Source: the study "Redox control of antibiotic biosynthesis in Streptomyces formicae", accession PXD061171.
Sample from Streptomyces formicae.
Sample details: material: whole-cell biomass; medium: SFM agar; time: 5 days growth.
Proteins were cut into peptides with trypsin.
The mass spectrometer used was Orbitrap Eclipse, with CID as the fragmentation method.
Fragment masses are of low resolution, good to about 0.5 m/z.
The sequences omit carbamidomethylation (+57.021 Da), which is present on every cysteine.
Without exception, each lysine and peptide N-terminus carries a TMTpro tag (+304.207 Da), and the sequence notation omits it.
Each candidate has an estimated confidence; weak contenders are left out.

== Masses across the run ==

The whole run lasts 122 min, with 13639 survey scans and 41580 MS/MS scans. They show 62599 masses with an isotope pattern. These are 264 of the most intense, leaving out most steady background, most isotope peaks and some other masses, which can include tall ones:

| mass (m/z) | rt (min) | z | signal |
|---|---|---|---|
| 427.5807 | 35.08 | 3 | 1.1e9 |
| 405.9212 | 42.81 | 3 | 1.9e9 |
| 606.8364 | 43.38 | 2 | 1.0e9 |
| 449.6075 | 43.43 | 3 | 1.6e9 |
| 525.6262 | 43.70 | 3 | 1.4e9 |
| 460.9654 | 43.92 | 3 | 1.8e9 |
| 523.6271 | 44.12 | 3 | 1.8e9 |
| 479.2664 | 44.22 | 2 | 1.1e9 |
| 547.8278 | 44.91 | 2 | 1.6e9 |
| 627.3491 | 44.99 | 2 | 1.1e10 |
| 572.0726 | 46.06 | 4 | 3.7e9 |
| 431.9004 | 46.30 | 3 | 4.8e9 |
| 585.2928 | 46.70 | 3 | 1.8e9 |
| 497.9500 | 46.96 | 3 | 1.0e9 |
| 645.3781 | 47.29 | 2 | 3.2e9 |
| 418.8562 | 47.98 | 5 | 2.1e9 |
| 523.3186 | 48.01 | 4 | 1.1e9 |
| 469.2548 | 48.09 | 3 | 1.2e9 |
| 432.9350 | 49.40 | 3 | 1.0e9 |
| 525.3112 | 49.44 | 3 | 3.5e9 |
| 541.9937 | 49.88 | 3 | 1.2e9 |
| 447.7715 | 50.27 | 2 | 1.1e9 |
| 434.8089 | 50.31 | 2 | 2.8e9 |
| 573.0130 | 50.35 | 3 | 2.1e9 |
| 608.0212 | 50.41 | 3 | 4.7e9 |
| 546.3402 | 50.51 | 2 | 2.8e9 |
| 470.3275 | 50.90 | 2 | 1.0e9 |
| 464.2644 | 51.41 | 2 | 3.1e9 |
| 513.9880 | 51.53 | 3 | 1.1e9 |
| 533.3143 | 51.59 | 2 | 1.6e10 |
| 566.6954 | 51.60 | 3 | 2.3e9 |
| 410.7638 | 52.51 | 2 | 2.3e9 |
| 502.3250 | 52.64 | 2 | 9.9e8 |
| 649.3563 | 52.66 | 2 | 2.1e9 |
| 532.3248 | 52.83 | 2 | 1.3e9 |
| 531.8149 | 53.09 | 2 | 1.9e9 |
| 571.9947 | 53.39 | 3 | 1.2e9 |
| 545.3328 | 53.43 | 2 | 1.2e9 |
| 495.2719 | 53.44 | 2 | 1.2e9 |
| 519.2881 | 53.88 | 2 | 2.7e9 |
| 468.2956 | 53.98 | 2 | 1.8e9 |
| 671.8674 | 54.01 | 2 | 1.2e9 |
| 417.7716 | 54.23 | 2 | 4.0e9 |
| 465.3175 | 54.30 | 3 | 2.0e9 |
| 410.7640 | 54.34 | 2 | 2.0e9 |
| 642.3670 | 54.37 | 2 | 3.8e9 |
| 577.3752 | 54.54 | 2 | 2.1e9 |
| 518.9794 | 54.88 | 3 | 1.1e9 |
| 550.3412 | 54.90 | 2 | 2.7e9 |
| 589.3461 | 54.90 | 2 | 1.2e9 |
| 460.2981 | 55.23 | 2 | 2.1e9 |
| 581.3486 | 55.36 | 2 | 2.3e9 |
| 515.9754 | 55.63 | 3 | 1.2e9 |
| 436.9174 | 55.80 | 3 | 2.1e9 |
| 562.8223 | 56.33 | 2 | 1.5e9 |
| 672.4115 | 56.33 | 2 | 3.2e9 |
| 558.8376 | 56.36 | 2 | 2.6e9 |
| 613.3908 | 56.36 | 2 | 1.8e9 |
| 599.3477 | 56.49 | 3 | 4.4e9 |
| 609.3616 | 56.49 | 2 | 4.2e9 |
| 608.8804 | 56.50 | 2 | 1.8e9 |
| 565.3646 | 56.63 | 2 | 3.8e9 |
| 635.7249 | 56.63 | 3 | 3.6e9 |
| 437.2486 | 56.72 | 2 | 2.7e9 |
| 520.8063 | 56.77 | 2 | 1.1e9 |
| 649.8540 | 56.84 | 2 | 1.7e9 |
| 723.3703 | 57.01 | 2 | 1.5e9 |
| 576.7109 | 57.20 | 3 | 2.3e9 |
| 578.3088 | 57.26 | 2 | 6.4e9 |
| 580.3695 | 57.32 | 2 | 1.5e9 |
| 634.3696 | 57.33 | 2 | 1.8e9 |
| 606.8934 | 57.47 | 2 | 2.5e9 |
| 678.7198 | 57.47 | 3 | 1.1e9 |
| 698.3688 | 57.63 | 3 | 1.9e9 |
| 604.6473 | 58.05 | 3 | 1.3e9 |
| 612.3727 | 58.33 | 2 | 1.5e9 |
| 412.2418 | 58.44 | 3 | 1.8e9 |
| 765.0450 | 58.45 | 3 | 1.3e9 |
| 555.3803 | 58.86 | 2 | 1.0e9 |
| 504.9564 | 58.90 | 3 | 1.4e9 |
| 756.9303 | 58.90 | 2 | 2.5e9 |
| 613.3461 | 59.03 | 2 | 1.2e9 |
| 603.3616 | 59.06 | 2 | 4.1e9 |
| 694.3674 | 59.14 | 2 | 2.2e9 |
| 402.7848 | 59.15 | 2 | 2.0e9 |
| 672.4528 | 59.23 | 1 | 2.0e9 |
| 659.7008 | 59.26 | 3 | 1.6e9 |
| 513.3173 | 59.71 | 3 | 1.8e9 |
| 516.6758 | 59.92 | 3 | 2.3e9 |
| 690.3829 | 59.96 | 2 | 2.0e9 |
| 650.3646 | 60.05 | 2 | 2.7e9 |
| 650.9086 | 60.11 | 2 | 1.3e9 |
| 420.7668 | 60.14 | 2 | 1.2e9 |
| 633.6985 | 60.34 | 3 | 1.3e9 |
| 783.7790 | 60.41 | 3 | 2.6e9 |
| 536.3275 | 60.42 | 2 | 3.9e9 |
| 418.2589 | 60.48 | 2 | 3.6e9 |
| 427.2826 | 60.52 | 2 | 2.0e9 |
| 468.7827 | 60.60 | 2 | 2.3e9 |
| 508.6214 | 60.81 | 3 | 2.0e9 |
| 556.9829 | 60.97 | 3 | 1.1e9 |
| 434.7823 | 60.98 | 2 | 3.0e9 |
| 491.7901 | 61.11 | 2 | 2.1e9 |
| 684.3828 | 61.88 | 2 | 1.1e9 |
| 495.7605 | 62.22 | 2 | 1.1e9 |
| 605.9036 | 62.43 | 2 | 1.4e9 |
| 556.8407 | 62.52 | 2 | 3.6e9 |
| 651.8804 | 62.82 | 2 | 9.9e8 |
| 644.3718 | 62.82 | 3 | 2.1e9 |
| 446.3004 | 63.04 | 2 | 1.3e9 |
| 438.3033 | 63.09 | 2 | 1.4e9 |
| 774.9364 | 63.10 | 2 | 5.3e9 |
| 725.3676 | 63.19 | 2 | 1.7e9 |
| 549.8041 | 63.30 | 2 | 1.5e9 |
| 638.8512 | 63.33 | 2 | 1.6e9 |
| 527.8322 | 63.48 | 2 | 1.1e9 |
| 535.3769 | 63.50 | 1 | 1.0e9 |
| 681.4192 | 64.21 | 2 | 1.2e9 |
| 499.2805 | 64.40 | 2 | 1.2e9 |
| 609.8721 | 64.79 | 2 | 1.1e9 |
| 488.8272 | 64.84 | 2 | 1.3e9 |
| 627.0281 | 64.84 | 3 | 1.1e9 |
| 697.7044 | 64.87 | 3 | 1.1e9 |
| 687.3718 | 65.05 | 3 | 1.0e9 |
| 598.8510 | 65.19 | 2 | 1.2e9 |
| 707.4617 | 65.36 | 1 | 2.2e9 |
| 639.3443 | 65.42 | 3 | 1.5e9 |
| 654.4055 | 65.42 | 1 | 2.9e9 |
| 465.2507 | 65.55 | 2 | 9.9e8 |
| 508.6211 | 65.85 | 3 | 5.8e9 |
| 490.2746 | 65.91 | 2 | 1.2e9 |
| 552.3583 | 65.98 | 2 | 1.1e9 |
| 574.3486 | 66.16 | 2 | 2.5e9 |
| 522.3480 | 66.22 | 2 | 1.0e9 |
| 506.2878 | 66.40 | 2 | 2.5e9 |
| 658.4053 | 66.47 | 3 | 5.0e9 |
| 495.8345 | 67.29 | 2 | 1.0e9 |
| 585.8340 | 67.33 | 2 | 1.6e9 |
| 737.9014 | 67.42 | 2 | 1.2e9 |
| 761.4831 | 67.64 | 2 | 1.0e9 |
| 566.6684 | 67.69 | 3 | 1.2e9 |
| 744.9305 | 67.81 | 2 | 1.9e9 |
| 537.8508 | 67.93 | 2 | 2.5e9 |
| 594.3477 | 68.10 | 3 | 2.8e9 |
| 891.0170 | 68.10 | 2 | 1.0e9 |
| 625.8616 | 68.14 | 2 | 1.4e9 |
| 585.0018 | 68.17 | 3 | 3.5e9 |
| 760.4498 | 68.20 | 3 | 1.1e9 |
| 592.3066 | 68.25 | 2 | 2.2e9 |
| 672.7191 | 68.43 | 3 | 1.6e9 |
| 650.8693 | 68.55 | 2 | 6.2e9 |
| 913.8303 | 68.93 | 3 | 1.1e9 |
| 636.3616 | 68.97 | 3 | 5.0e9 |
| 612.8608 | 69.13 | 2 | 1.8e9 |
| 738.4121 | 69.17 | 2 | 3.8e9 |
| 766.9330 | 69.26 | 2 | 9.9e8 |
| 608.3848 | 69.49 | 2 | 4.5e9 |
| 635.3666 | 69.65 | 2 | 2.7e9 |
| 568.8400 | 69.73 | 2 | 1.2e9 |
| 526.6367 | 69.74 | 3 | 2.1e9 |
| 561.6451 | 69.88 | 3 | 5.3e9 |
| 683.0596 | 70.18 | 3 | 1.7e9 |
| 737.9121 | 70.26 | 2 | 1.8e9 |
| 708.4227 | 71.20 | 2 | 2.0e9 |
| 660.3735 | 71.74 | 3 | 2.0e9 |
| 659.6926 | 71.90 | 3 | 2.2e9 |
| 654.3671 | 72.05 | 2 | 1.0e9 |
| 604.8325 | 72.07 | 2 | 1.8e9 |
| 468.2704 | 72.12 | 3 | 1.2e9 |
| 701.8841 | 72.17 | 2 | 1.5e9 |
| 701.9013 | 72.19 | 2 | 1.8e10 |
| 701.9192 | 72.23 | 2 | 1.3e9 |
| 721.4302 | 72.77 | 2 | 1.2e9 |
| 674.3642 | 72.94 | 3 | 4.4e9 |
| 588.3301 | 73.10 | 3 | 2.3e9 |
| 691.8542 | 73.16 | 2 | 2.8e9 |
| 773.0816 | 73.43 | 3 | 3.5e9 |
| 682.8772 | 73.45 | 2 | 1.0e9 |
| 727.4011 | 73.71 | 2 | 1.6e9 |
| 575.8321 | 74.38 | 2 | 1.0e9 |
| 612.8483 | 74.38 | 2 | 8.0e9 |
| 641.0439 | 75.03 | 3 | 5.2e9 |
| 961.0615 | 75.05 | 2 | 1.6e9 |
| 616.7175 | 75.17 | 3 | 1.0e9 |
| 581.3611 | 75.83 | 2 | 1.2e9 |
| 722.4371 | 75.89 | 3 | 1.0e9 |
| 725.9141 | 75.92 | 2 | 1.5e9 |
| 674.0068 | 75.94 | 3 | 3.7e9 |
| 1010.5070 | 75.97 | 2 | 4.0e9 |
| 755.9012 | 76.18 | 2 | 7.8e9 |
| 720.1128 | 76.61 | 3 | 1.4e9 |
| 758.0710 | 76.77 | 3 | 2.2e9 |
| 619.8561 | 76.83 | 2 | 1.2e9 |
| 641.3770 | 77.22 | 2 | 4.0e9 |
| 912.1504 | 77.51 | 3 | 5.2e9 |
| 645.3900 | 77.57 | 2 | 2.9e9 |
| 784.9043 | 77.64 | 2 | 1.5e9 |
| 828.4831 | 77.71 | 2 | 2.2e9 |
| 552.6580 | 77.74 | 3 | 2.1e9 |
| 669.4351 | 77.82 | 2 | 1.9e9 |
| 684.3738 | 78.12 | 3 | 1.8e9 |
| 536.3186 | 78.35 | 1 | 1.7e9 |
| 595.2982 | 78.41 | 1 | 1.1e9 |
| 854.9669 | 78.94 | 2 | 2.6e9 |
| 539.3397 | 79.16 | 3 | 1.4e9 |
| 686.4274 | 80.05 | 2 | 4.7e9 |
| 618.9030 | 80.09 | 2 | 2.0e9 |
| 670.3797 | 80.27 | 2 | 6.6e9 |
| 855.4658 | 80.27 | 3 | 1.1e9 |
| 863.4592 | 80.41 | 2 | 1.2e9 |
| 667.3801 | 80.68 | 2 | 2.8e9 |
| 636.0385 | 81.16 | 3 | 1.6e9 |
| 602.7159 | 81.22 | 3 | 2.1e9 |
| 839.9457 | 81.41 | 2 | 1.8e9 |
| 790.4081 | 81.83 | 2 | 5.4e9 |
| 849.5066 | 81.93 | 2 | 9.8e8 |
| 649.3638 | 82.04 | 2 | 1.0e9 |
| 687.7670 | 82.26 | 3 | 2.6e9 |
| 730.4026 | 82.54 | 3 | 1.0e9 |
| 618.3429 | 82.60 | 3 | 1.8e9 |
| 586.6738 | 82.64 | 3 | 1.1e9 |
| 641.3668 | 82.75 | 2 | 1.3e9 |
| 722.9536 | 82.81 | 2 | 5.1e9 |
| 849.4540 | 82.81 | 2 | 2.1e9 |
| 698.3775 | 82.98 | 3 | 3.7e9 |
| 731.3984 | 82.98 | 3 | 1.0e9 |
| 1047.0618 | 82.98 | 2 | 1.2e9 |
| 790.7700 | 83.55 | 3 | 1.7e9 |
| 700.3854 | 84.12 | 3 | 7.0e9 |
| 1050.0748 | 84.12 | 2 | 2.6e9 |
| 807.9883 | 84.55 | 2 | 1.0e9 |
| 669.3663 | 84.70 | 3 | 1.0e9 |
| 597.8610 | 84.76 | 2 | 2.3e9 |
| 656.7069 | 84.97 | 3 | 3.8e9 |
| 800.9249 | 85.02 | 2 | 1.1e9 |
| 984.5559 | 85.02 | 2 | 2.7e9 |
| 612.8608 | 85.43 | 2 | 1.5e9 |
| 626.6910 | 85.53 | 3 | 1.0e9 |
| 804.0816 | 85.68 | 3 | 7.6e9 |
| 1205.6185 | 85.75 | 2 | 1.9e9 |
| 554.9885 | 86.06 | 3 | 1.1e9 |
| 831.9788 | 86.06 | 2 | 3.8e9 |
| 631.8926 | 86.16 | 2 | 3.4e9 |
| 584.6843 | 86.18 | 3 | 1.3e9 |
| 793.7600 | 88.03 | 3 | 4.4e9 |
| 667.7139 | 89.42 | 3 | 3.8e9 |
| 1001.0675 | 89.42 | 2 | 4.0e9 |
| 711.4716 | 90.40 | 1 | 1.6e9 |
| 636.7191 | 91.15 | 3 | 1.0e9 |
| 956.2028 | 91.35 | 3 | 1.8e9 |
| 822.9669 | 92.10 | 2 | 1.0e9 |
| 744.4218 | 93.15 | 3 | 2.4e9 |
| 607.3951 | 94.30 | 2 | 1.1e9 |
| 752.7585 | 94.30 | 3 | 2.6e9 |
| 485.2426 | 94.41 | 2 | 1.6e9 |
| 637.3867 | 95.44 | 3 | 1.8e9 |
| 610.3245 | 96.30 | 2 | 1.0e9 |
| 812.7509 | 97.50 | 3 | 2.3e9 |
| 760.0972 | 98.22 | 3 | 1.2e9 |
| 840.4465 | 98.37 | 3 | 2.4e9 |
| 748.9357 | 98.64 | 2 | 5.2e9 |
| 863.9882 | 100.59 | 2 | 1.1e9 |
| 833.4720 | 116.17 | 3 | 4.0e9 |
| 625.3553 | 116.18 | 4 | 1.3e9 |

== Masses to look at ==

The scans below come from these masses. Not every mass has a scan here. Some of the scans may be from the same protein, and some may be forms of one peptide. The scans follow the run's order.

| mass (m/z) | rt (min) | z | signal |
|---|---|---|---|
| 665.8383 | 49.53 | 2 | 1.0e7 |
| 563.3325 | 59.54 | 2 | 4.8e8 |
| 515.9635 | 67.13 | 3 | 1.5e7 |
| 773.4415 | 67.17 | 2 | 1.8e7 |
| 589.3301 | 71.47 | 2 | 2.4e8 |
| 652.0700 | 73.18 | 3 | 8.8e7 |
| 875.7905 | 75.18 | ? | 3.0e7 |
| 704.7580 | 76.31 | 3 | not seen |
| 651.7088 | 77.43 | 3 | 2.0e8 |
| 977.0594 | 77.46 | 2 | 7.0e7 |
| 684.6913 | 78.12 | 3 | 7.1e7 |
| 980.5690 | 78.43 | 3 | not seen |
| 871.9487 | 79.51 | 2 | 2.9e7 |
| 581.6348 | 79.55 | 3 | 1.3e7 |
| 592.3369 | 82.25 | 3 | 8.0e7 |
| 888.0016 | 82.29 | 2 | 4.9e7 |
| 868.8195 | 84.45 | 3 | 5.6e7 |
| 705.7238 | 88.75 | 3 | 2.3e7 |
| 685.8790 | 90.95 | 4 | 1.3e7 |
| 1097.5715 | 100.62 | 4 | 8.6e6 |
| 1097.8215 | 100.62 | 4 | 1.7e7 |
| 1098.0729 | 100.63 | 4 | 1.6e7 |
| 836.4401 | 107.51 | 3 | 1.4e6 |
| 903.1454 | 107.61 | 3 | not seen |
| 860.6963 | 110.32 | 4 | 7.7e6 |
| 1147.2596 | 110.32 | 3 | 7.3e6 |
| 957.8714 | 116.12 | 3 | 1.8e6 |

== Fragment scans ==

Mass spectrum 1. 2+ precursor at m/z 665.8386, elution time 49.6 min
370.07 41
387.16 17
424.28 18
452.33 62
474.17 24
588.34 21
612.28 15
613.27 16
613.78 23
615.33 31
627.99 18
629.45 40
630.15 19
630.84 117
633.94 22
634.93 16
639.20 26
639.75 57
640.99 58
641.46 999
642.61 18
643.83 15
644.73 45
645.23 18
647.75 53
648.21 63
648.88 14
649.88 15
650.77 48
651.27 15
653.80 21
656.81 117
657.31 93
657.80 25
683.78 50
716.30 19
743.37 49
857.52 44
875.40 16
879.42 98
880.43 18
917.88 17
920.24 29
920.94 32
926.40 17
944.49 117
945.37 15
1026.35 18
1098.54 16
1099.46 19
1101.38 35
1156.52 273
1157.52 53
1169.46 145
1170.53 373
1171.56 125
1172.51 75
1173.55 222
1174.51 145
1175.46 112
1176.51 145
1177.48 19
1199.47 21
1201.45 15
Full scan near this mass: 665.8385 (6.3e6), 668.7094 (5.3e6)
Proposed sequence: FYQNSPDR (prob. 99%)
Protein: Probable sugar-binding periplasmic protein (KY5_2800, A0A291Q8E0)
Peak assignments:
387.16 → y3 +PDR
474.17 → y4 +S
588.34 → y5 +N
879.42 → y7 +YQ
452.33 → b1 +F
615.33 → b2 +Y
743.37 → b3 +Q
857.52 → b4 +N
944.49 → b5 +S
1156.52 → b7 +PD
656.81 → p-H2O++
880.43 → y7 isotope
945.37 → b5 isotope
1157.52 → b7 isotope

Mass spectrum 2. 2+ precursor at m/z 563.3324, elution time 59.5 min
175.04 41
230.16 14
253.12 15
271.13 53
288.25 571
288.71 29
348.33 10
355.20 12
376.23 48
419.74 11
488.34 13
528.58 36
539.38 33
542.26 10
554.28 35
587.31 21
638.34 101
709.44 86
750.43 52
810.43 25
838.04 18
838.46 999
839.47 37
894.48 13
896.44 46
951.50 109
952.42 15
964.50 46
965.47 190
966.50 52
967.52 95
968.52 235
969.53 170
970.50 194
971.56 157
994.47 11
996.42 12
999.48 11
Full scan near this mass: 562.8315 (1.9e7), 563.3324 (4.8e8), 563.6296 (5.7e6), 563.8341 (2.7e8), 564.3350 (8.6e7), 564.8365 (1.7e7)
Proposed sequence: AYVAELR (prob. 99%)
Protein: Aspartyl/glutamyl-tRNA(Asn/Gln) amidotransferase subunit B (gatB, A0A291QGN3)
Peak assignments:
175.04 → y1 +R
288.25 → y2 +L
587.31 → y5 +VAE
750.43 → y6 +Y
376.23 → b1 +A
539.38 → b2 +Y
638.34 → b3 +V
709.44 → b4 +A
838.46 → b5 +E
951.50 → b6 +L
271.13 → y2-NH3
810.43 → a5
554.28 → p-H2O++
839.47 → b5 isotope
952.42 → b6 isotope

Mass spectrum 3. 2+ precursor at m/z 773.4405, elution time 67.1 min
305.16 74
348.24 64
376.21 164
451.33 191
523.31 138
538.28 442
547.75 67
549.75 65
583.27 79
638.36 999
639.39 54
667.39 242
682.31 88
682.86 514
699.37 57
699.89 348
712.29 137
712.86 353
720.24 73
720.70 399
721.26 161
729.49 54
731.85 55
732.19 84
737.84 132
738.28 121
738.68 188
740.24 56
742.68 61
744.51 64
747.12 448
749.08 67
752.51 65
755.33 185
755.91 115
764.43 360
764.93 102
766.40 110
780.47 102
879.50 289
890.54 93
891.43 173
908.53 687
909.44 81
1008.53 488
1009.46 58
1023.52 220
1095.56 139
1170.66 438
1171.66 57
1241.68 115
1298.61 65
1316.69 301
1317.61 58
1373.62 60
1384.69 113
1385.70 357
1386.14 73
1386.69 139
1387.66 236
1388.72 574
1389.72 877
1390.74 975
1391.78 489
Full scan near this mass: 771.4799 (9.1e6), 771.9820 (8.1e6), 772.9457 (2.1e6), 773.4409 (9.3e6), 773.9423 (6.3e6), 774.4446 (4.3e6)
Proposed sequence: AFDQLESK (prob. 99%)
Protein: ATP synthase subunit beta (atpD, A0A291QFM2)
Peak assignments:
451.33 → y1 +K
538.28 → y2 +S
667.39 → y3 +E
780.47 → y4 +L
908.53 → y5 +Q
1023.52 → y6 +D
1170.66 → y7 +F
376.21 → b1 +A
523.31 → b2 +F
638.36 → b3 +D
766.40 → b4 +Q
879.50 → b5 +L
1008.53 → b6 +E
1095.56 → b7 +S
890.54 → y5-H2O
891.43 → y5-NH3
348.24 → a1
764.43 → p-H2O++
639.39 → b3 isotope
909.44 → y5 isotope
1009.46 → b6 isotope
1171.66 → y7 isotope

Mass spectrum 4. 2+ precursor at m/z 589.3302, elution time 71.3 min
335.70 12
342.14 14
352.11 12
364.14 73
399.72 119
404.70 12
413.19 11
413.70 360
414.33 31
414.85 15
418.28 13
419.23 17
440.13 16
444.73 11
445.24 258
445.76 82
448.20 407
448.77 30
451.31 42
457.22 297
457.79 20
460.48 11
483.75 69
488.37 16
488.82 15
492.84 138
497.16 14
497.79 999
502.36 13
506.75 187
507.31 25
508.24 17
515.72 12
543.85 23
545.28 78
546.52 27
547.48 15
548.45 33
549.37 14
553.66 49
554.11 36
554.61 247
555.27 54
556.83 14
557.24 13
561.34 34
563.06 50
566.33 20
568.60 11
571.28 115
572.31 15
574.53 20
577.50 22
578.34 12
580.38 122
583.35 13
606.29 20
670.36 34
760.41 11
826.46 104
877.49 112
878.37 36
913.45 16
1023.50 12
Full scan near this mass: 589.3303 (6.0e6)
Proposed sequence: LHDGVSVF (prob. 99%)
Protein: ATP synthase subunit beta (atpD, A0A291QFM2)
Peak assignments:
451.31 → y4
555.27 → b2 +LH
670.36 → b3 +D
826.46 → b5 +GV
413.70 → b5++
457.22 → b6++ +S
506.75 → b7++ +V
448.20 → b6-H2O++
497.79 → b7-H2O++
580.38 → p-H2O++

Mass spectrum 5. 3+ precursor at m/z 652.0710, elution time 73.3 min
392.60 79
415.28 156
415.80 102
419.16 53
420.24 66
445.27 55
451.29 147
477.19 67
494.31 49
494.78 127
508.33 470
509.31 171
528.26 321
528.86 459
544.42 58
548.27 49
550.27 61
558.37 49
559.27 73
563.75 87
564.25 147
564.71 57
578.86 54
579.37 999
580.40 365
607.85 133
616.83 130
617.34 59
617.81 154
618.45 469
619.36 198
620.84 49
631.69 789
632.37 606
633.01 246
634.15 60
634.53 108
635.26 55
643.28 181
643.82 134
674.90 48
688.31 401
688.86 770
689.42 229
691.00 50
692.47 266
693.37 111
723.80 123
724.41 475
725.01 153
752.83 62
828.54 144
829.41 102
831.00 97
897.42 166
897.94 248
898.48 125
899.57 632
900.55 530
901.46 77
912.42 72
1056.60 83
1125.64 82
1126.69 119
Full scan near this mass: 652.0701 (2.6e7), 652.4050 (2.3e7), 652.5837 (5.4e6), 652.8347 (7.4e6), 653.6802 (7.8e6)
Proposed sequence: TVLPIAPEHIAGK (prob. 99%)
Protein: Nickel ABC transporter, periplasmic nickel-binding protein nikA2 (KY5_0784c, A0A291Q2H3)
Peak assignments:
451.29 → y1 +K
508.33 → y2 +G
579.37 → y3 +A
692.47 → y4 +I
528.26 → y7++ +PEH
1126.69 → y8 +A
564.25 → y8++
620.84 → y9++ +I
618.45 → b3 +TVL
828.54 → b5 +PI
899.57 → b6 +A
1125.64 → b8 +PE
631.69 → b9++ +H
688.86 → b10++ +I
724.41 → b11++ +A
509.31 → y2 isotope
580.40 → y3 isotope
619.36 → b3 isotope
693.37 → y4 isotope

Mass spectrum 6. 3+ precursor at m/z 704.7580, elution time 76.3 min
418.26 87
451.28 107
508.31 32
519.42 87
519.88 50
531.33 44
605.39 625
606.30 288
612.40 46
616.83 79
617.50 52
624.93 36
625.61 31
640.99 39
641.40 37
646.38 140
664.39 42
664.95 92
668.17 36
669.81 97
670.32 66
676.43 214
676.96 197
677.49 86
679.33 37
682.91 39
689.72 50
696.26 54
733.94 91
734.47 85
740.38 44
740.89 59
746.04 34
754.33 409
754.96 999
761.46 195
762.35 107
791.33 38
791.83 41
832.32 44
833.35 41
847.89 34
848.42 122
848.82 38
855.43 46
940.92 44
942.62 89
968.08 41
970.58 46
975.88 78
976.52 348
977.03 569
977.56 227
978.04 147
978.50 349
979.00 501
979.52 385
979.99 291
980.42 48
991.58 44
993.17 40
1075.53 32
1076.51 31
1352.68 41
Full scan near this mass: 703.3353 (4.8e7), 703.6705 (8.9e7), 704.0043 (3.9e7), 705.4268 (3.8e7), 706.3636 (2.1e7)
Proposed sequence: LLDDAGWKPGK (prob. 99%)
Protein: Nickel ABC transporter, periplasmic nickel-binding protein nikA2 (KY5_0784c, A0A291Q2H3)
Peak assignments:
451.28 → y1 +K
508.31 → y2 +G
605.39 → y3 +P
519.42 → y4++ +K
612.40 → y5++ +W
640.99 → y6++ +G
676.43 → y7++ +A
733.94 → y8++ +D
791.33 → y9++ +D
848.42 → y10++ +L
418.26 → b1 +L
531.33 → b2 +L
646.38 → b3 +D
761.46 → b4 +D
832.32 → b5 +A
1075.53 → b7 +GW
754.33 → b8++ +K
606.30 → y3 isotope
762.35 → b4 isotope

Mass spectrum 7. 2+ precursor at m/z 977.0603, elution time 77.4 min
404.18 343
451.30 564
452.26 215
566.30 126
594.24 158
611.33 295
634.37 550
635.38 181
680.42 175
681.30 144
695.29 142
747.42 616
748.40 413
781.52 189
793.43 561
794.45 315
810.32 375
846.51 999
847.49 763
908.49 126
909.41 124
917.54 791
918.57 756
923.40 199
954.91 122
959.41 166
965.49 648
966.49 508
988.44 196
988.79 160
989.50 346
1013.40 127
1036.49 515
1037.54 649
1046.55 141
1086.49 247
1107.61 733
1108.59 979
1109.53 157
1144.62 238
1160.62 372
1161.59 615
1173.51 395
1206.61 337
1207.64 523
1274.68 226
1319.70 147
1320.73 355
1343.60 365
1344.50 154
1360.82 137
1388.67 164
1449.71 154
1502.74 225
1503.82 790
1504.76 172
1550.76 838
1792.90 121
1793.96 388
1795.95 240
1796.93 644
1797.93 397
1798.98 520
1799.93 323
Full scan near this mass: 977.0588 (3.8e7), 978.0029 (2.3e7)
Proposed sequence: VTELVAAGDLNDK (prob. 99%)
Protein: Aspartyl/glutamyl-tRNA(Asn/Gln) amidotransferase subunit B (gatB, A0A291QGN3)
Peak assignments:
451.30 → y1 +K
566.30 → y2 +D
680.42 → y3 +N
793.43 → y4 +L
908.49 → y5 +D
965.49 → y6 +G
1036.49 → y7 +A
1107.61 → y8 +A
1206.61 → y9 +V
1319.70 → y10 +L
404.18 → b1 +V
634.37 → b3 +TE
747.42 → b4 +L
846.51 → b5 +V
917.54 → b6 +A
988.44 → b7 +A
1160.62 → b9 +GD
1502.74 → b12 +LND
452.26 → y1 isotope
635.38 → b3 isotope
794.45 → y4 isotope
966.49 → y6 isotope

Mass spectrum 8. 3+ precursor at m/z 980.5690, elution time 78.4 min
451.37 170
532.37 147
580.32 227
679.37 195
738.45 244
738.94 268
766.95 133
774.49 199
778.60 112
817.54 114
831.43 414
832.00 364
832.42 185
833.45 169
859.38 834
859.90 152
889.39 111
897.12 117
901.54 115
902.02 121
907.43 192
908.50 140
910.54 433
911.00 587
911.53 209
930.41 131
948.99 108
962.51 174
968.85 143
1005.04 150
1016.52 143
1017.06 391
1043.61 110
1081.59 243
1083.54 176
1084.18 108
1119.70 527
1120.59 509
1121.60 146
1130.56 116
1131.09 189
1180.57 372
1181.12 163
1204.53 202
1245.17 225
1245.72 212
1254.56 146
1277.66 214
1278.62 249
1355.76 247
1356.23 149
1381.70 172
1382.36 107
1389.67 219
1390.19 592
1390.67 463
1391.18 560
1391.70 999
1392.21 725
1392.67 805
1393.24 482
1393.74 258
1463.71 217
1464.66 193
Proposed sequence: QVIEGVLKGEGTPDEVVEK via the M+1 peak (prob. 99%)
Protein: Aspartyl/glutamyl-tRNA(Asn/Gln) amidotransferase subunit B (gatB, A0A291QGN3)
Peak assignments:
451.37 → y1 +K
580.32 → y2 +E
679.37 → y3 +V
778.60 → y4 +V
907.43 → y5 +E
1119.70 → y7 +PD
1277.66 → y9 +GT
1463.71 → y11 +GE
948.99 → y12++ +K
1005.04 → y13++ +L
1083.54 → y15++ +GV
1204.53 → y17++ +IE
532.37 → b2 +QV
774.49 → b4 +IE
930.41 → b6 +GV
1043.61 → b7 +L
738.45 → b8++ +K
766.95 → b9++ +G
832.00 → b10++ +E
859.90 → b11++ +G
911.00 → b12++ +T
1017.06 → b14++ +PD
1081.59 → b15++ +E
1131.09 → b16++ +V
1180.57 → b17++ +V
901.54 → b12-H2O++
908.50 → y5 isotope
1464.66 → y11 isotope

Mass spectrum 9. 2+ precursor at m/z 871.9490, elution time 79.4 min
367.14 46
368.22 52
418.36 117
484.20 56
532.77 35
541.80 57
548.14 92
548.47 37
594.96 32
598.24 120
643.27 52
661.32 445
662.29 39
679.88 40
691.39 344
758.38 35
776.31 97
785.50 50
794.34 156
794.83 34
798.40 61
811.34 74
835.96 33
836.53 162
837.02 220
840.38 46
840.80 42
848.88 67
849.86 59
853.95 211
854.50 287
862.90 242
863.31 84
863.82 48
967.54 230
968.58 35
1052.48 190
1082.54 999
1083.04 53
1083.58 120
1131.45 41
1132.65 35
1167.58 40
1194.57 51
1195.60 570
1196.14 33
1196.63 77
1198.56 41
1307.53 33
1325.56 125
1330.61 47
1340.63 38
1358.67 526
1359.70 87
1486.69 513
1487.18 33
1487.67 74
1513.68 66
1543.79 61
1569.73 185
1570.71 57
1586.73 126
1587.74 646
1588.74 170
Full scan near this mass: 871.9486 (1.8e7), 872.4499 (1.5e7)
Proposed sequence: LGTDYIDLYQTH (prob. 99%)
Protein: L-fuco-beta-pyranose dehydrogenase (KY5_6304c, A0A291QIB2)
Peak assignments:
548.14 → y4
661.32 → y5 +L
776.31 → y6 +D
1052.48 → y8 +YI
1325.56 → y11 +GTD
418.36 → b1 +L
691.39 → b4 +GTD
854.50 → b5 +Y
967.54 → b6 +I
1082.54 → b7 +D
1195.60 → b8 +L
1358.67 → b9 +Y
1486.69 → b10 +Q
1587.74 → b11 +T
367.14 → y3-H2O
368.22 → y3-NH3
643.27 → y5-H2O
758.38 → y6-H2O
1307.53 → y11-H2O
836.53 → b5-H2O
1340.63 → b9-H2O
1569.73 → b11-H2O
548.47 → a3
1330.61 → a9
862.90 → p-H2O++
662.29 → y5 isotope
968.58 → b6 isotope
1359.70 → b9 isotope
1588.74 → b11 isotope

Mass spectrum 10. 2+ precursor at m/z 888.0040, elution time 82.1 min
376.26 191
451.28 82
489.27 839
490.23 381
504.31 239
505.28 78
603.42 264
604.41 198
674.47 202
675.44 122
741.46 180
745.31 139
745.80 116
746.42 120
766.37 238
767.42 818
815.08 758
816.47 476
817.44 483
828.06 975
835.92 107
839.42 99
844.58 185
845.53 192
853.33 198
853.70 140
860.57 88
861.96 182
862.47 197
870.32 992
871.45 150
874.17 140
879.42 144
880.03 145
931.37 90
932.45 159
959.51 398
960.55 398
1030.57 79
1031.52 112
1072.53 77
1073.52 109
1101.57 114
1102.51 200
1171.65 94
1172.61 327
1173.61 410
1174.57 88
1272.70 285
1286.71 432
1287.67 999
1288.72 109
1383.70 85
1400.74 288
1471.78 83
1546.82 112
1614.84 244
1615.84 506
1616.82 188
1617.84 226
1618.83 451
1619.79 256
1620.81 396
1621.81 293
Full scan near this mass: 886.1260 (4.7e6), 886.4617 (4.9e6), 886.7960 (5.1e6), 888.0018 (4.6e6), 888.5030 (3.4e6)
Proposed sequence: AQVAAVDLVDGLGSR (prob. 99%)
Protein: Xylulose kinase (KY5_2521, A0A291Q752)
Peak assignments:
489.27 → y5
816.47 → y8 +LVD
931.37 → y9 +D
1030.57 → y10 +V
1101.57 → y11 +A
1172.61 → y12 +A
376.26 → b1 +A
504.31 → b2 +Q
603.42 → b3 +V
674.47 → b4 +A
745.31 → b5 +A
844.58 → b6 +V
959.51 → b7 +D
1072.53 → b8 +L
1171.65 → b9 +V
1286.71 → b10 +D
505.28 → b2 isotope

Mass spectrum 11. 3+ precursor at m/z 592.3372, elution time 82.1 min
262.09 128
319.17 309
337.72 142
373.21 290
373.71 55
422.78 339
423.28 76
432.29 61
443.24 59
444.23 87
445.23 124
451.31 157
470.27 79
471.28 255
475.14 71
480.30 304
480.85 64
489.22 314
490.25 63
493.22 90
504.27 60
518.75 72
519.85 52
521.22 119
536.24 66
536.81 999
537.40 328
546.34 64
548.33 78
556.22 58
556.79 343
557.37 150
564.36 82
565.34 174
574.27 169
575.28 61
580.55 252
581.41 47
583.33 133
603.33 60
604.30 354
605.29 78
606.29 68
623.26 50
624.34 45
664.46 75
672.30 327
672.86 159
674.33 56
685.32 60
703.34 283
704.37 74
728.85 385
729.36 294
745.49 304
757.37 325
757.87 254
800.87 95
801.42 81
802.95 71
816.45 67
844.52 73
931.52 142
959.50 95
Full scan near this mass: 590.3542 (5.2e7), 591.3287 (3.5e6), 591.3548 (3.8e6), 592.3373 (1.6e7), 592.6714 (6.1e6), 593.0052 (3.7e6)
The same neutral mass as scan 10, at another charge and at about the same time. Shared peaks include scan 10's b3, b4, b5, b6, b7, y5, y8 and y9.
Proposed sequence: AQVAAVDLVDGLGSR (prob. 99%)
Protein: Xylulose kinase (KY5_2521, A0A291Q752)
Peak assignments:
262.09 → y2 +SR
319.17 → y3 +G
432.29 → y4 +L
489.22 → y5 +G
604.30 → y6 +D
703.34 → y7 +V
816.45 → y8 +L
931.52 → y9 +D
504.27 → b2 +AQ
603.33 → b3 +V
674.33 → b4 +A
337.72 → b4++
745.49 → b5 +A
373.21 → b5++
844.52 → b6 +V
422.78 → b6++
959.50 → b7 +D
480.30 → b7++
536.81 → b8++ +L
672.30 → b11++ +VDG
728.85 → b12++ +L
757.37 → b13++ +G
800.87 → b14++ +S
685.32 → y7-H2O
471.28 → y5-H2O or b7-H2O++
490.25 → y5 isotope
605.29 → y6 isotope
704.37 → y7 isotope

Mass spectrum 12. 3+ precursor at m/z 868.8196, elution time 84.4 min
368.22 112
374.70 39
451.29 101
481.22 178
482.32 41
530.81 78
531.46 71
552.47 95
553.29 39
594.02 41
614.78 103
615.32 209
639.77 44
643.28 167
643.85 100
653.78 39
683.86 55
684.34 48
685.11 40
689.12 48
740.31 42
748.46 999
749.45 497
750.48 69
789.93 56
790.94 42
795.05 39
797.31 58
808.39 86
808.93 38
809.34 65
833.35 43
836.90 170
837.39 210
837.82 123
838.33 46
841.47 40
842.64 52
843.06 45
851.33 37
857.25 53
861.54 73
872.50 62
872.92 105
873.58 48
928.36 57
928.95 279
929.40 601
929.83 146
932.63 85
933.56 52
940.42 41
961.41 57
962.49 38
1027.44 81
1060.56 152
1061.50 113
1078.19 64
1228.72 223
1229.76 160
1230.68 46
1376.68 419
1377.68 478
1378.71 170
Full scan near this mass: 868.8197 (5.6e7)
Proposed sequence: EAWAQAVGCVPQAALPVTK (prob. 90%)
Protein: Xylulose kinase (KY5_2521, A0A291Q752)
Peak assignments:
451.29 → y1 +K
552.47 → y2 +T
748.46 → y4 +PV
374.70 → y4++
861.54 → y5 +L
932.63 → y6 +A
1228.72 → y9 +PQA
615.32 → y9++
961.41 → b6
481.22 → b6++
1060.56 → b7 +V
1376.68 → b10 +GCV
837.39 → b13++ +PQA
872.92 → b14++ +A
929.40 → b15++ +L
1027.44 → b17++ +PV
553.29 → y2 isotope
749.45 → y4 isotope
933.56 → y6 isotope
962.49 → b6 isotope
1061.50 → b7 isotope
1229.76 → y9 isotope

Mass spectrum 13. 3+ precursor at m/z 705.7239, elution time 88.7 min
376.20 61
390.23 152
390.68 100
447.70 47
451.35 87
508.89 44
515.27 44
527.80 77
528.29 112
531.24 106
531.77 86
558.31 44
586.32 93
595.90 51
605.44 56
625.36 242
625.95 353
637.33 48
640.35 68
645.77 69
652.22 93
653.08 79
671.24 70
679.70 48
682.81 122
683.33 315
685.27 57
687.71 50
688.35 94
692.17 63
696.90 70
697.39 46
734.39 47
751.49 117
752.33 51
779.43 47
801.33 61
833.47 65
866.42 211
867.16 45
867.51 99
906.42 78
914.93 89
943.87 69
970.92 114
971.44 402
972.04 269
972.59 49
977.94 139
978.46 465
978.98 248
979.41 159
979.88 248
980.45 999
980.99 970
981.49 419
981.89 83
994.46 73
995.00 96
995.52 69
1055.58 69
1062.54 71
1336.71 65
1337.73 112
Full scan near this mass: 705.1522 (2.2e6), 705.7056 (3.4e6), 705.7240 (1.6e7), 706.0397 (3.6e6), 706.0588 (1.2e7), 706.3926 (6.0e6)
Proposed sequence: ALFDDLLEDKGDR (prob. 90%)
Protein: Putative secreted protein (KY5_2407, A0A291Q7E7)
Peak assignments:
779.43 → y4
390.23 → y4++
625.36 → y8++
683.33 → y9++ +D
376.20 → b1 +A
751.49 → b4 +LFD
866.42 → b5 +D
1336.71 → b9
971.44 → b12++ +KGD
752.33 → b4 isotope

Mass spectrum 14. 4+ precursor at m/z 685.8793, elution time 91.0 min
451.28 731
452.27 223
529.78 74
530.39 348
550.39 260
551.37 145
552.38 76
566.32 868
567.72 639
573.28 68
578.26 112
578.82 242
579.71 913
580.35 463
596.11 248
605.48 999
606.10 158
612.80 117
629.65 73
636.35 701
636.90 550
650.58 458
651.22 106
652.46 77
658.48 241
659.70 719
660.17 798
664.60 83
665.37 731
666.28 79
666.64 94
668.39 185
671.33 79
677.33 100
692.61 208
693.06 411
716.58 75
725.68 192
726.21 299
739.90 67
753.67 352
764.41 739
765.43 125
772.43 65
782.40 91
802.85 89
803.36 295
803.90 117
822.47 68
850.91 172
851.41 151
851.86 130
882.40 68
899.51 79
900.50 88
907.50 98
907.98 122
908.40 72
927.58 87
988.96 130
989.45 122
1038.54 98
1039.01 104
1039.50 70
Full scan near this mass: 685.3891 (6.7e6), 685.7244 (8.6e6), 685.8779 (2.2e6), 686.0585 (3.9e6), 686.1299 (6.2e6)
Proposed sequence: NPGYTFLTHIDHLYVVDK (prob. 99%)
Protein: Nickel ABC transporter, periplasmic nickel-binding protein nikA2 (KY5_0784c, A0A291Q2H3)
Peak assignments:
451.28 → y1 +K
566.32 → y2 +D
665.37 → y3 +V
764.41 → y4 +V
927.58 → y5 +Y
822.47 → y11++
573.28 → b3 +NPG
668.39 → b9++
782.40 → b11++ +ID
850.91 → b12++ +H
567.72 → b12+++
907.50 → b13++ +L
605.48 → b13+++
988.96 → b14++ +Y
1039.01 → b15++ +V
452.27 → y1 isotope
666.28 → y3 isotope
765.43 → y4 isotope

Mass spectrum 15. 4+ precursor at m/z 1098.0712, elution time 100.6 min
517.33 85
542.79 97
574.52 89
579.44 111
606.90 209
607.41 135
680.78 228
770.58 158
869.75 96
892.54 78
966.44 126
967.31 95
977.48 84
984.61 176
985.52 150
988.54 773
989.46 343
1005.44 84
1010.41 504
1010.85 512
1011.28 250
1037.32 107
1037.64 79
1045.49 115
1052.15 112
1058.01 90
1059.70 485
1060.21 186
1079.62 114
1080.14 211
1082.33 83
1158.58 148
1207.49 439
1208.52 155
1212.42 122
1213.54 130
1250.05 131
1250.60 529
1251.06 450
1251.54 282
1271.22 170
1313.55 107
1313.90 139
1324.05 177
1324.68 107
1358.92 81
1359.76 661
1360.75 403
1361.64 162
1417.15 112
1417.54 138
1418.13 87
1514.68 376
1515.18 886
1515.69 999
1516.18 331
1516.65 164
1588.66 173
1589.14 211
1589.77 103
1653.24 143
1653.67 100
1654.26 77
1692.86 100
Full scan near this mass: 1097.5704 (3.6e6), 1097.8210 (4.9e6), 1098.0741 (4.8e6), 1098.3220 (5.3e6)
Proposed sequence: VIGPVVDVEFPVDAM[Oxidation]PEIYNALHVQVDDPAEEGAK via the M+2 peak (prob. 50%) / VIGPVVDVEFPVDAM[Oxidation]PEIYN[Deamidated]ALHVQVDDPAEEGAK via the M+1 peak (prob. 30%) / VIGPVVDVEFPVDAM[Oxidation]PEIYNALHVQ[Deamidated]VDDPAEEGAK via the M+1 peak (prob. 10%)
Protein: ATP synthase subunit beta (atpD, A0A291QFM2)
Peak assignments, assuming the first:
579.44 → y3 +GAK
1005.44 → y7
1250.60 → y20++
1324.05 → y21++ +M[Oxidation]
1417.15 → y23++ +DA
1515.18 → y25++ +PV
1010.41 → y25+++
1588.66 → y26++ +F
1653.24 → y27++ +E
517.33 → b2 +VI
574.52 → b3 +G
770.58 → b5 +PV
869.75 → b6 +V
984.61 → b7 +D
1359.76 → b10 +VEF
1058.01 → b17++
988.54 → y7-NH3
989.46 → y7-NH3 isotope
1360.75 → b10 isotope

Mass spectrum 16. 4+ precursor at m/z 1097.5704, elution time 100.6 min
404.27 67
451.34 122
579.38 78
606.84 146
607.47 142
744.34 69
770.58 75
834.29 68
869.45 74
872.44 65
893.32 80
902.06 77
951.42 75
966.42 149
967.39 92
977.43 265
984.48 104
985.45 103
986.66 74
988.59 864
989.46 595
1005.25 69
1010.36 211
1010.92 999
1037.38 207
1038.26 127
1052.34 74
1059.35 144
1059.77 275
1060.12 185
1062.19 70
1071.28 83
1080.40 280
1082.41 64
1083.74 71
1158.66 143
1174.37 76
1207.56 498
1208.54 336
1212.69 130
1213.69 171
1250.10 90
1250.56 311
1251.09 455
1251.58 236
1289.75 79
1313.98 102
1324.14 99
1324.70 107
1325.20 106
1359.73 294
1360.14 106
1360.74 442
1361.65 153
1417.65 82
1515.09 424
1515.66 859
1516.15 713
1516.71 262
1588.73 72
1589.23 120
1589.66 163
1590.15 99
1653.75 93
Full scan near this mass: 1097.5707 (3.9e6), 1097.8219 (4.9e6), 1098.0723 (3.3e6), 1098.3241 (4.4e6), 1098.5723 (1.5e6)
Proposed sequence: VIGPVVDVEFPVDAM[Oxidation]PEIYNALHVQVDDPAEEGAK (prob. 90%)
Protein: ATP synthase subunit beta (atpD, A0A291QFM2)
Peak assignments:
451.34 → y1 +K
579.38 → y3 +GA
1080.40 → y17++
1250.56 → y20++ +PEI
1324.14 → y21++ +M[Oxidation]
1515.09 → y25++
1010.36 → y25+++
1588.73 → y26++ +F
1059.35 → y26+++
404.27 → b1 +V
770.58 → b5
869.45 → b6 +V
984.48 → b7 +D
1083.74 → b8 +V
1212.69 → b9 +E
606.84 → b9++
1359.73 → b10 +F
988.59 → y7-NH3
989.46 → y7-NH3 isotope

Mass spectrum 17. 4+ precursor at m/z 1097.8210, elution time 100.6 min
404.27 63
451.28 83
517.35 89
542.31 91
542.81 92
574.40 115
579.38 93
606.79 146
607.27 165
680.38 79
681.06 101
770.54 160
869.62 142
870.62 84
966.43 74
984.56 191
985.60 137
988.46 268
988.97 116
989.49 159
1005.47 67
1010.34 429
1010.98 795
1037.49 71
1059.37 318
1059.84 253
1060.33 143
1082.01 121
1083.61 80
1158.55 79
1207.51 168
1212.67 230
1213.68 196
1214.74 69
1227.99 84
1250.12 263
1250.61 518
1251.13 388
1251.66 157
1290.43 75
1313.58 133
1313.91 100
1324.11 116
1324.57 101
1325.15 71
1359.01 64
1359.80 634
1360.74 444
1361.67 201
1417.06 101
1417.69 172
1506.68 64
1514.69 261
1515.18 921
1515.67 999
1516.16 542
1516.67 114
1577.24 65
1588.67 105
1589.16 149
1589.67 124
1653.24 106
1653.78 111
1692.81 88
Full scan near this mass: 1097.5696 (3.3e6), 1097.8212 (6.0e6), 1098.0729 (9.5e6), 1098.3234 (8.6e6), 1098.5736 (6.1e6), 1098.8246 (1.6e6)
Proposed sequence: VIGPVVDVEFPVDAM[Oxidation]PEIYNALHVQVDDPAEEGAK via the M+1 peak (prob. 65%) / VIGPVVDVEFPVDAM[Oxidation]PEIYN[Deamidated]ALHVQVDDPAEEGAK (prob. 20%) / VIGPVVDVEFPVDAM[Oxidation]PEIYNALHVQ[Deamidated]VDDPAEEGAK (prob. 5%)
Protein: ATP synthase subunit beta (atpD, A0A291QFM2)
Peak assignments, assuming the first:
451.28 → y1 +K
579.38 → y3 +GA
1005.47 → y7
1250.61 → y20++
1324.11 → y21++ +M[Oxidation]
1359.01 → y22++ +A
1417.06 → y23++ +D
1515.18 → y25++ +PV
1010.34 → y25+++
1588.67 → y26++ +F
1059.37 → y26+++
1653.24 → y27++ +E
404.27 → b1 +V
517.35 → b2 +I
574.40 → b3 +G
770.54 → b5 +PV
869.62 → b6 +V
984.56 → b7 +D
1083.61 → b8 +V
1212.67 → b9 +E
1359.80 → b10 +F
680.38 → b10++
1577.24 → b26++
988.46 → y7-NH3
966.43 → b7-H2O
870.62 → b6 isotope
985.60 → b7 isotope
1213.68 → b9 isotope
1360.74 → b10 isotope

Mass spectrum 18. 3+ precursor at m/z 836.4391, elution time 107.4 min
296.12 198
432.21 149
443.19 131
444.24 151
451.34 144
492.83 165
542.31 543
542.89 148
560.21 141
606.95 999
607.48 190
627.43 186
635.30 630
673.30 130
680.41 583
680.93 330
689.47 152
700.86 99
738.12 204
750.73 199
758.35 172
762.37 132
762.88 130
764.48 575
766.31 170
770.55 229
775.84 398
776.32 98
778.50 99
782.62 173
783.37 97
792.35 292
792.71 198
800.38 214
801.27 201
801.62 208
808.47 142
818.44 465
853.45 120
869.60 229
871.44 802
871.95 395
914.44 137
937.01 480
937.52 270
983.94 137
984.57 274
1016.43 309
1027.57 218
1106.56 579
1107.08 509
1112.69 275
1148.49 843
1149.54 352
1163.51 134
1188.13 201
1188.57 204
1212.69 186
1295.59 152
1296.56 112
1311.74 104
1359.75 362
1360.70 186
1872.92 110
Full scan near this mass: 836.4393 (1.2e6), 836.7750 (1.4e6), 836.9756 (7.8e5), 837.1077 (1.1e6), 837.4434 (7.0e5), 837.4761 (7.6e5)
Compared with scan 16, the neutral mass is about 1879.96 Da lighter. Shared peaks include that scan's b5, b6, b7, b9, b9++ and b10.
Proposed sequence: VIGPVVDVEFPVDAMPEIYN (prob. 90%)
Protein: ATP synthase subunit beta (atpD, A0A291QFM2)
Peak assignments:
296.12 → y2 +YN
635.30 → y5 +PEI
766.31 → y6 +M
1148.49 → y10
1295.59 → y11 +F
770.55 → b5
869.60 → b6 +V
984.57 → b7 +D
492.83 → b7++
542.31 → b8++ +V
1212.69 → b9 +E
606.95 → b9++
1359.75 → b10 +F
680.41 → b10++
778.50 → b12++ +PV
871.44 → b14++ +DA
1872.92 → b15 +M
937.01 → b15++
1106.56 → b18++ +PEI
1188.57 → b19++ +Y
1149.54 → y10 isotope
1296.56 → y11 isotope
1360.70 → b10 isotope

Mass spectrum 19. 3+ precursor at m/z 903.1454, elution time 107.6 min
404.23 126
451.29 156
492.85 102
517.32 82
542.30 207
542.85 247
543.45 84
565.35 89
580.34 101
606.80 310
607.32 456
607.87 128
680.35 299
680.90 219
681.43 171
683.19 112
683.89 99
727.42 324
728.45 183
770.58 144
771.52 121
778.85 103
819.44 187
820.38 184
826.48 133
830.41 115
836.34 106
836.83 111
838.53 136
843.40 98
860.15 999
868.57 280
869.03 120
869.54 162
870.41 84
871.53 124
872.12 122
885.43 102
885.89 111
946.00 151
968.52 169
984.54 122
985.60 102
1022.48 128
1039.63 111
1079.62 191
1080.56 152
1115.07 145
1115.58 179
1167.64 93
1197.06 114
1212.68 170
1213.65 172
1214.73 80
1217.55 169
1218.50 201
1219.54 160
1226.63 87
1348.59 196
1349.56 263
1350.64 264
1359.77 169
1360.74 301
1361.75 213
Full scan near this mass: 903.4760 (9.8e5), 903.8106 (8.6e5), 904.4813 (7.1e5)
Compared with scan 16, this peptide measures about 1679.84 Da lighter. Recurring here: that scan's b1, b5, b7, b9, b9++ and b10.
Proposed sequence: VIGPVVDVEFPVDAM[Oxidation]PEIYNAL (prob. 90%)
Protein: ATP synthase subunit beta (atpD, A0A291QFM2)
Peak assignments:
819.44 → y7
1348.59 → y12
404.23 → b1 +V
517.32 → b2 +I
770.58 → b5 +GPV
984.54 → b7 +VD
1212.68 → b9 +VE
607.32 → b9++
1359.77 → b10 +F
871.53 → b14++

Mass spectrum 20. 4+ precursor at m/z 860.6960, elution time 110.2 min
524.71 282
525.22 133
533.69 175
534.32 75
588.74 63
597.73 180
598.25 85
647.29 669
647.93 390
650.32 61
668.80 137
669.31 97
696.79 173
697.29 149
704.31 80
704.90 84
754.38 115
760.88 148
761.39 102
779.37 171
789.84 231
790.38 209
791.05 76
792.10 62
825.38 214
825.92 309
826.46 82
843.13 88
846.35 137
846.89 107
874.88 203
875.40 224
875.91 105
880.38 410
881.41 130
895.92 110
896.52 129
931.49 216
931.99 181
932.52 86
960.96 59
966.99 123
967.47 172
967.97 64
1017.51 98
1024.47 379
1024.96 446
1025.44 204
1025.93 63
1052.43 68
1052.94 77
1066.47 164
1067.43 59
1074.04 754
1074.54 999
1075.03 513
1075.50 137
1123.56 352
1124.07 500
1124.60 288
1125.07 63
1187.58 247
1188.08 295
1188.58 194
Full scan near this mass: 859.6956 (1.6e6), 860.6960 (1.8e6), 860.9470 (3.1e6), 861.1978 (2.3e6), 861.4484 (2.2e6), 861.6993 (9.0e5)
Proposed sequence: DTEETWQVVDALVEIADATGHTPAQVALR (prob. 99%)
Protein: L-fuco-beta-pyranose dehydrogenase (KY5_6304c, A0A291QIB2)
Peak assignments:
754.38 → y7
704.31 → y14++
760.88 → y15++ +I
825.92 → y16++ +E
874.88 → y17++ +V
931.49 → y18++ +L
966.99 → y19++ +A
1024.96 → y20++ +D
1074.54 → y21++ +V
1124.07 → y22++ +V
650.32 → b3 +DTE
779.37 → b4 +E
880.38 → b5 +T
1066.47 → b6 +W
1052.94 → b16++
881.41 → b5 isotope
1067.43 → b6 isotope

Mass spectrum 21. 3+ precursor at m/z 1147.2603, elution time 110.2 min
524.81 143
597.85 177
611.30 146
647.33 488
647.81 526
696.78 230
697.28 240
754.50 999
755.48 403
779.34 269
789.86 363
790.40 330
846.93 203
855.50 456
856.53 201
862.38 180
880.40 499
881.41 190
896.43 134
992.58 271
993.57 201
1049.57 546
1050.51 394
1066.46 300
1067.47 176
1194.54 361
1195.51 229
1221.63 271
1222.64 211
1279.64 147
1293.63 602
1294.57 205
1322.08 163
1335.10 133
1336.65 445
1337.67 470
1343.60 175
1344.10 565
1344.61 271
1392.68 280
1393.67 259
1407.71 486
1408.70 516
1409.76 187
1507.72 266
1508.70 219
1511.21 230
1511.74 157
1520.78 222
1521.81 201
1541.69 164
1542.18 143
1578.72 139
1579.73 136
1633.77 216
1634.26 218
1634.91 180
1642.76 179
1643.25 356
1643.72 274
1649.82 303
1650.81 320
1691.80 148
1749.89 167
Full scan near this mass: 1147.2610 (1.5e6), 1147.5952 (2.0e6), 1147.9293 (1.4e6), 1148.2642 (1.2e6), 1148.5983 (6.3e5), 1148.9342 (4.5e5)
The same neutral mass as scan 20, at another charge and at about the same time. Recurring here: scan 20's b4, b5, b6 and y7.
Proposed sequence: DTEETWQVVDALVEIADATGHTPAQVALR (prob. 99%)
Protein: L-fuco-beta-pyranose dehydrogenase (KY5_6304c, A0A291QIB2)
Peak assignments:
754.50 → y7
855.50 → y8 +T
992.58 → y9 +H
1049.57 → y10 +G
1221.63 → y12 +AT
611.30 → y12++
1336.65 → y13 +D
1407.71 → y14 +A
1520.78 → y15 +I
1649.82 → y16 +E
1511.21 → y28++
779.34 → b4
880.40 → b5 +T
1066.46 → b6 +W
1194.54 → b7 +Q
1293.63 → b8 +V
647.33 → b8++
1392.68 → b9 +V
1507.72 → b10 +D
1578.72 → b11 +A
1691.80 → b12 +L
1344.10 → b22++
1541.69 → b26++
1633.77 → b28++ +AL
862.38 → b5-H2O
1335.10 → b22-NH3++ or b22-H2O++
755.48 → y7 isotope
856.53 → y8 isotope
881.41 → b5 isotope
993.57 → y9 isotope
1050.51 → y10 isotope
1067.47 → b6 isotope
1195.51 → b7 isotope
1222.64 → y12 isotope
1294.57 → b8 isotope
1337.67 → y13 isotope
1393.67 → b9 isotope
1408.70 → y14 isotope
1508.70 → b10 isotope
1521.81 → y15 isotope
1579.73 → b11 isotope
1650.81 → y16 isotope

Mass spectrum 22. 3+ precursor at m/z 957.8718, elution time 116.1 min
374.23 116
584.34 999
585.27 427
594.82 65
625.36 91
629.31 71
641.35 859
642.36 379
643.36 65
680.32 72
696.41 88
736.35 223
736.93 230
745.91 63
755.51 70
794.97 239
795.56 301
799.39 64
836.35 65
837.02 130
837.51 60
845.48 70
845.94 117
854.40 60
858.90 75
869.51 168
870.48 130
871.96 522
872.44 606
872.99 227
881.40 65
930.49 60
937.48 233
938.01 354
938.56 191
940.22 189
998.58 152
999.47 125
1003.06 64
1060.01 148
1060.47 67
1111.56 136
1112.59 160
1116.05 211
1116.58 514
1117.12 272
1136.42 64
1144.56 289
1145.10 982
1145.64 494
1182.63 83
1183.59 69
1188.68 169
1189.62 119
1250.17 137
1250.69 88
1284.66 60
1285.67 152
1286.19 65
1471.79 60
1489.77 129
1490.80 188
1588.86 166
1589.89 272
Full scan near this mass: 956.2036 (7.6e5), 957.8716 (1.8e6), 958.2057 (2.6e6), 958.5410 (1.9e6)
Proposed sequence: ALESLEQLSTLVTAIEDLGPIAQR (prob. 90%)
Protein: HTH tetR-type domain-containing protein (KY5_5530, A0A291QG61)
Peak assignments:
374.23 → y3 +AQR
584.34 → y5 +PI
641.35 → y6 +G
869.51 → y8 +DL
998.58 → y9 +E
1111.56 → y10 +I
1182.63 → y11 +A
799.39 → y15++
1188.68 → b8
594.82 → b8++
1489.77 → b11 +STL
1588.86 → b12 +V
794.97 → b12++
845.94 → b13++ +T
938.01 → b15++ +AI
1060.01 → b17++ +ED
1116.58 → b18++ +L
1145.10 → b19++ +G
1250.17 → b21++ +PI
1285.67 → b22++ +A
736.35 → y7-H2O
1471.79 → b11-H2O
871.96 → b14-H2O++
585.27 → y5 isotope
1183.59 → y11 isotope
1189.62 → b8 isotope

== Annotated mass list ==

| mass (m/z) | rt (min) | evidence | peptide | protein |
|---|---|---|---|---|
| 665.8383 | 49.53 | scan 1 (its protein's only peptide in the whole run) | FYQNSPDR | Probable sugar-binding periplasmic protein (A0A291Q8E0) (rests on one peptide) |
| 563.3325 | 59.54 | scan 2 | AYVAELR | gatB |
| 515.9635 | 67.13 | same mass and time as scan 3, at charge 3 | AFDQLESK | atpD |
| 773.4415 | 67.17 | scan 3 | AFDQLESK | atpD |
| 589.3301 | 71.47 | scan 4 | LHDGVSVF | atpD |
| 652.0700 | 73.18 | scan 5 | TVLPIAPEHIAGK | Nickel ABC transporter, periplasmic nickel-binding protein nikA2 (A0A291Q2H3) |
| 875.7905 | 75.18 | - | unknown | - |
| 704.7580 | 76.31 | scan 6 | LLDDAGWKPGK | Nickel ABC transporter, periplasmic nickel-binding protein nikA2 (A0A291Q2H3) |
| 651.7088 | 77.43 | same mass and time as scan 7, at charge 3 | VTELVAAGDLNDK | gatB |
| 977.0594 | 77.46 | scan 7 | VTELVAAGDLNDK | gatB |
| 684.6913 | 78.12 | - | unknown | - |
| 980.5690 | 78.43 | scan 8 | QVIEGVLKGEGTPDEVVEK via the M+1 peak | gatB |
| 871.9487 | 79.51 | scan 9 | LGTDYIDLYQTH | L-fuco-beta-pyranose dehydrogenase (A0A291QIB2) |
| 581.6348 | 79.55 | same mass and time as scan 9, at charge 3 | LGTDYIDLYQTH | L-fuco-beta-pyranose dehydrogenase (A0A291QIB2) |
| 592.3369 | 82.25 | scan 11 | AQVAAVDLVDGLGSR | Xylulose kinase (A0A291Q752) |
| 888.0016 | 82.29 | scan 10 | AQVAAVDLVDGLGSR | Xylulose kinase (A0A291Q752) |
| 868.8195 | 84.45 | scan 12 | EAWAQAVGCVPQAALPVTK | Xylulose kinase (A0A291Q752) |
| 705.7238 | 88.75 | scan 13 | ALFDDLLEDKGDR | Putative secreted protein (A0A291Q7E7) |
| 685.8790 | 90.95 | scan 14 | NPGYTFLTHIDHLYVVDK | Nickel ABC transporter, periplasmic nickel-binding protein nikA2 (A0A291Q2H3) |
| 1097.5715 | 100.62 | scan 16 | VIGPVVDVEFPVDAM[Oxidation]PEIYNALHVQVDDPAEEGAK | atpD |
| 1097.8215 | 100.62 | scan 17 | VIGPVVDVEFPVDAM[Oxidation]PEIYNALHVQVDDPAEEGAK via the M+1 peak (uncertain) | atpD |
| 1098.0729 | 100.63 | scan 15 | VIGPVVDVEFPVDAM[Oxidation]PEIYNALHVQVDDPAEEGAK via the M+2 peak (uncertain) | atpD |
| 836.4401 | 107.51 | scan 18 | VIGPVVDVEFPVDAMPEIYN | atpD |
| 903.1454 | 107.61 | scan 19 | VIGPVVDVEFPVDAM[Oxidation]PEIYNAL | atpD |
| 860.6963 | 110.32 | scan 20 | DTEETWQVVDALVEIADATGHTPAQVALR | L-fuco-beta-pyranose dehydrogenase (A0A291QIB2) |
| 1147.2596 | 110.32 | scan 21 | DTEETWQVVDALVEIADATGHTPAQVALR | L-fuco-beta-pyranose dehydrogenase (A0A291QIB2) |
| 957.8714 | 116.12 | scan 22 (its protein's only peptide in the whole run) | ALESLEQLSTLVTAIEDLGPIAQR | HTH tetR-type domain-containing protein (A0A291QG61) (rests on one peptide) |

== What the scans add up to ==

- Scans 2, 7 and 8: 3 peptides of Aspartyl/glutamyl-tRNA(Asn/Gln) amidotransferase subunit B (gatB, A0A291QGN3). These scans cover residues 193-199, 399-411 and 415-433 of its 504 residues.
- Scans 3, 4, 15, 16, 17, 18 and 19: 5 peptides of ATP synthase subunit beta (atpD, A0A291QFM2). These scans cover residues 17-51, 132-139 and 186-193 of its 480 residues.
- Scans 5, 6 and 14: 3 peptides of Nickel ABC transporter, periplasmic nickel-binding protein nikA2 (KY5_0784c, A0A291Q2H3). These scans cover residues 167-179, 344-354 and 483-500 of its 531 residues.
- Scans 9, 20 and 21: 2 peptides of L-fuco-beta-pyranose dehydrogenase (KY5_6304c, A0A291QIB2). These scans cover residues 109-120 and 237-265 of its 337 residues.
- Scans 10, 11 and 12: 2 peptides of Xylulose kinase (KY5_2521, A0A291Q752). These scans cover residues 102-135 of its 479 residues.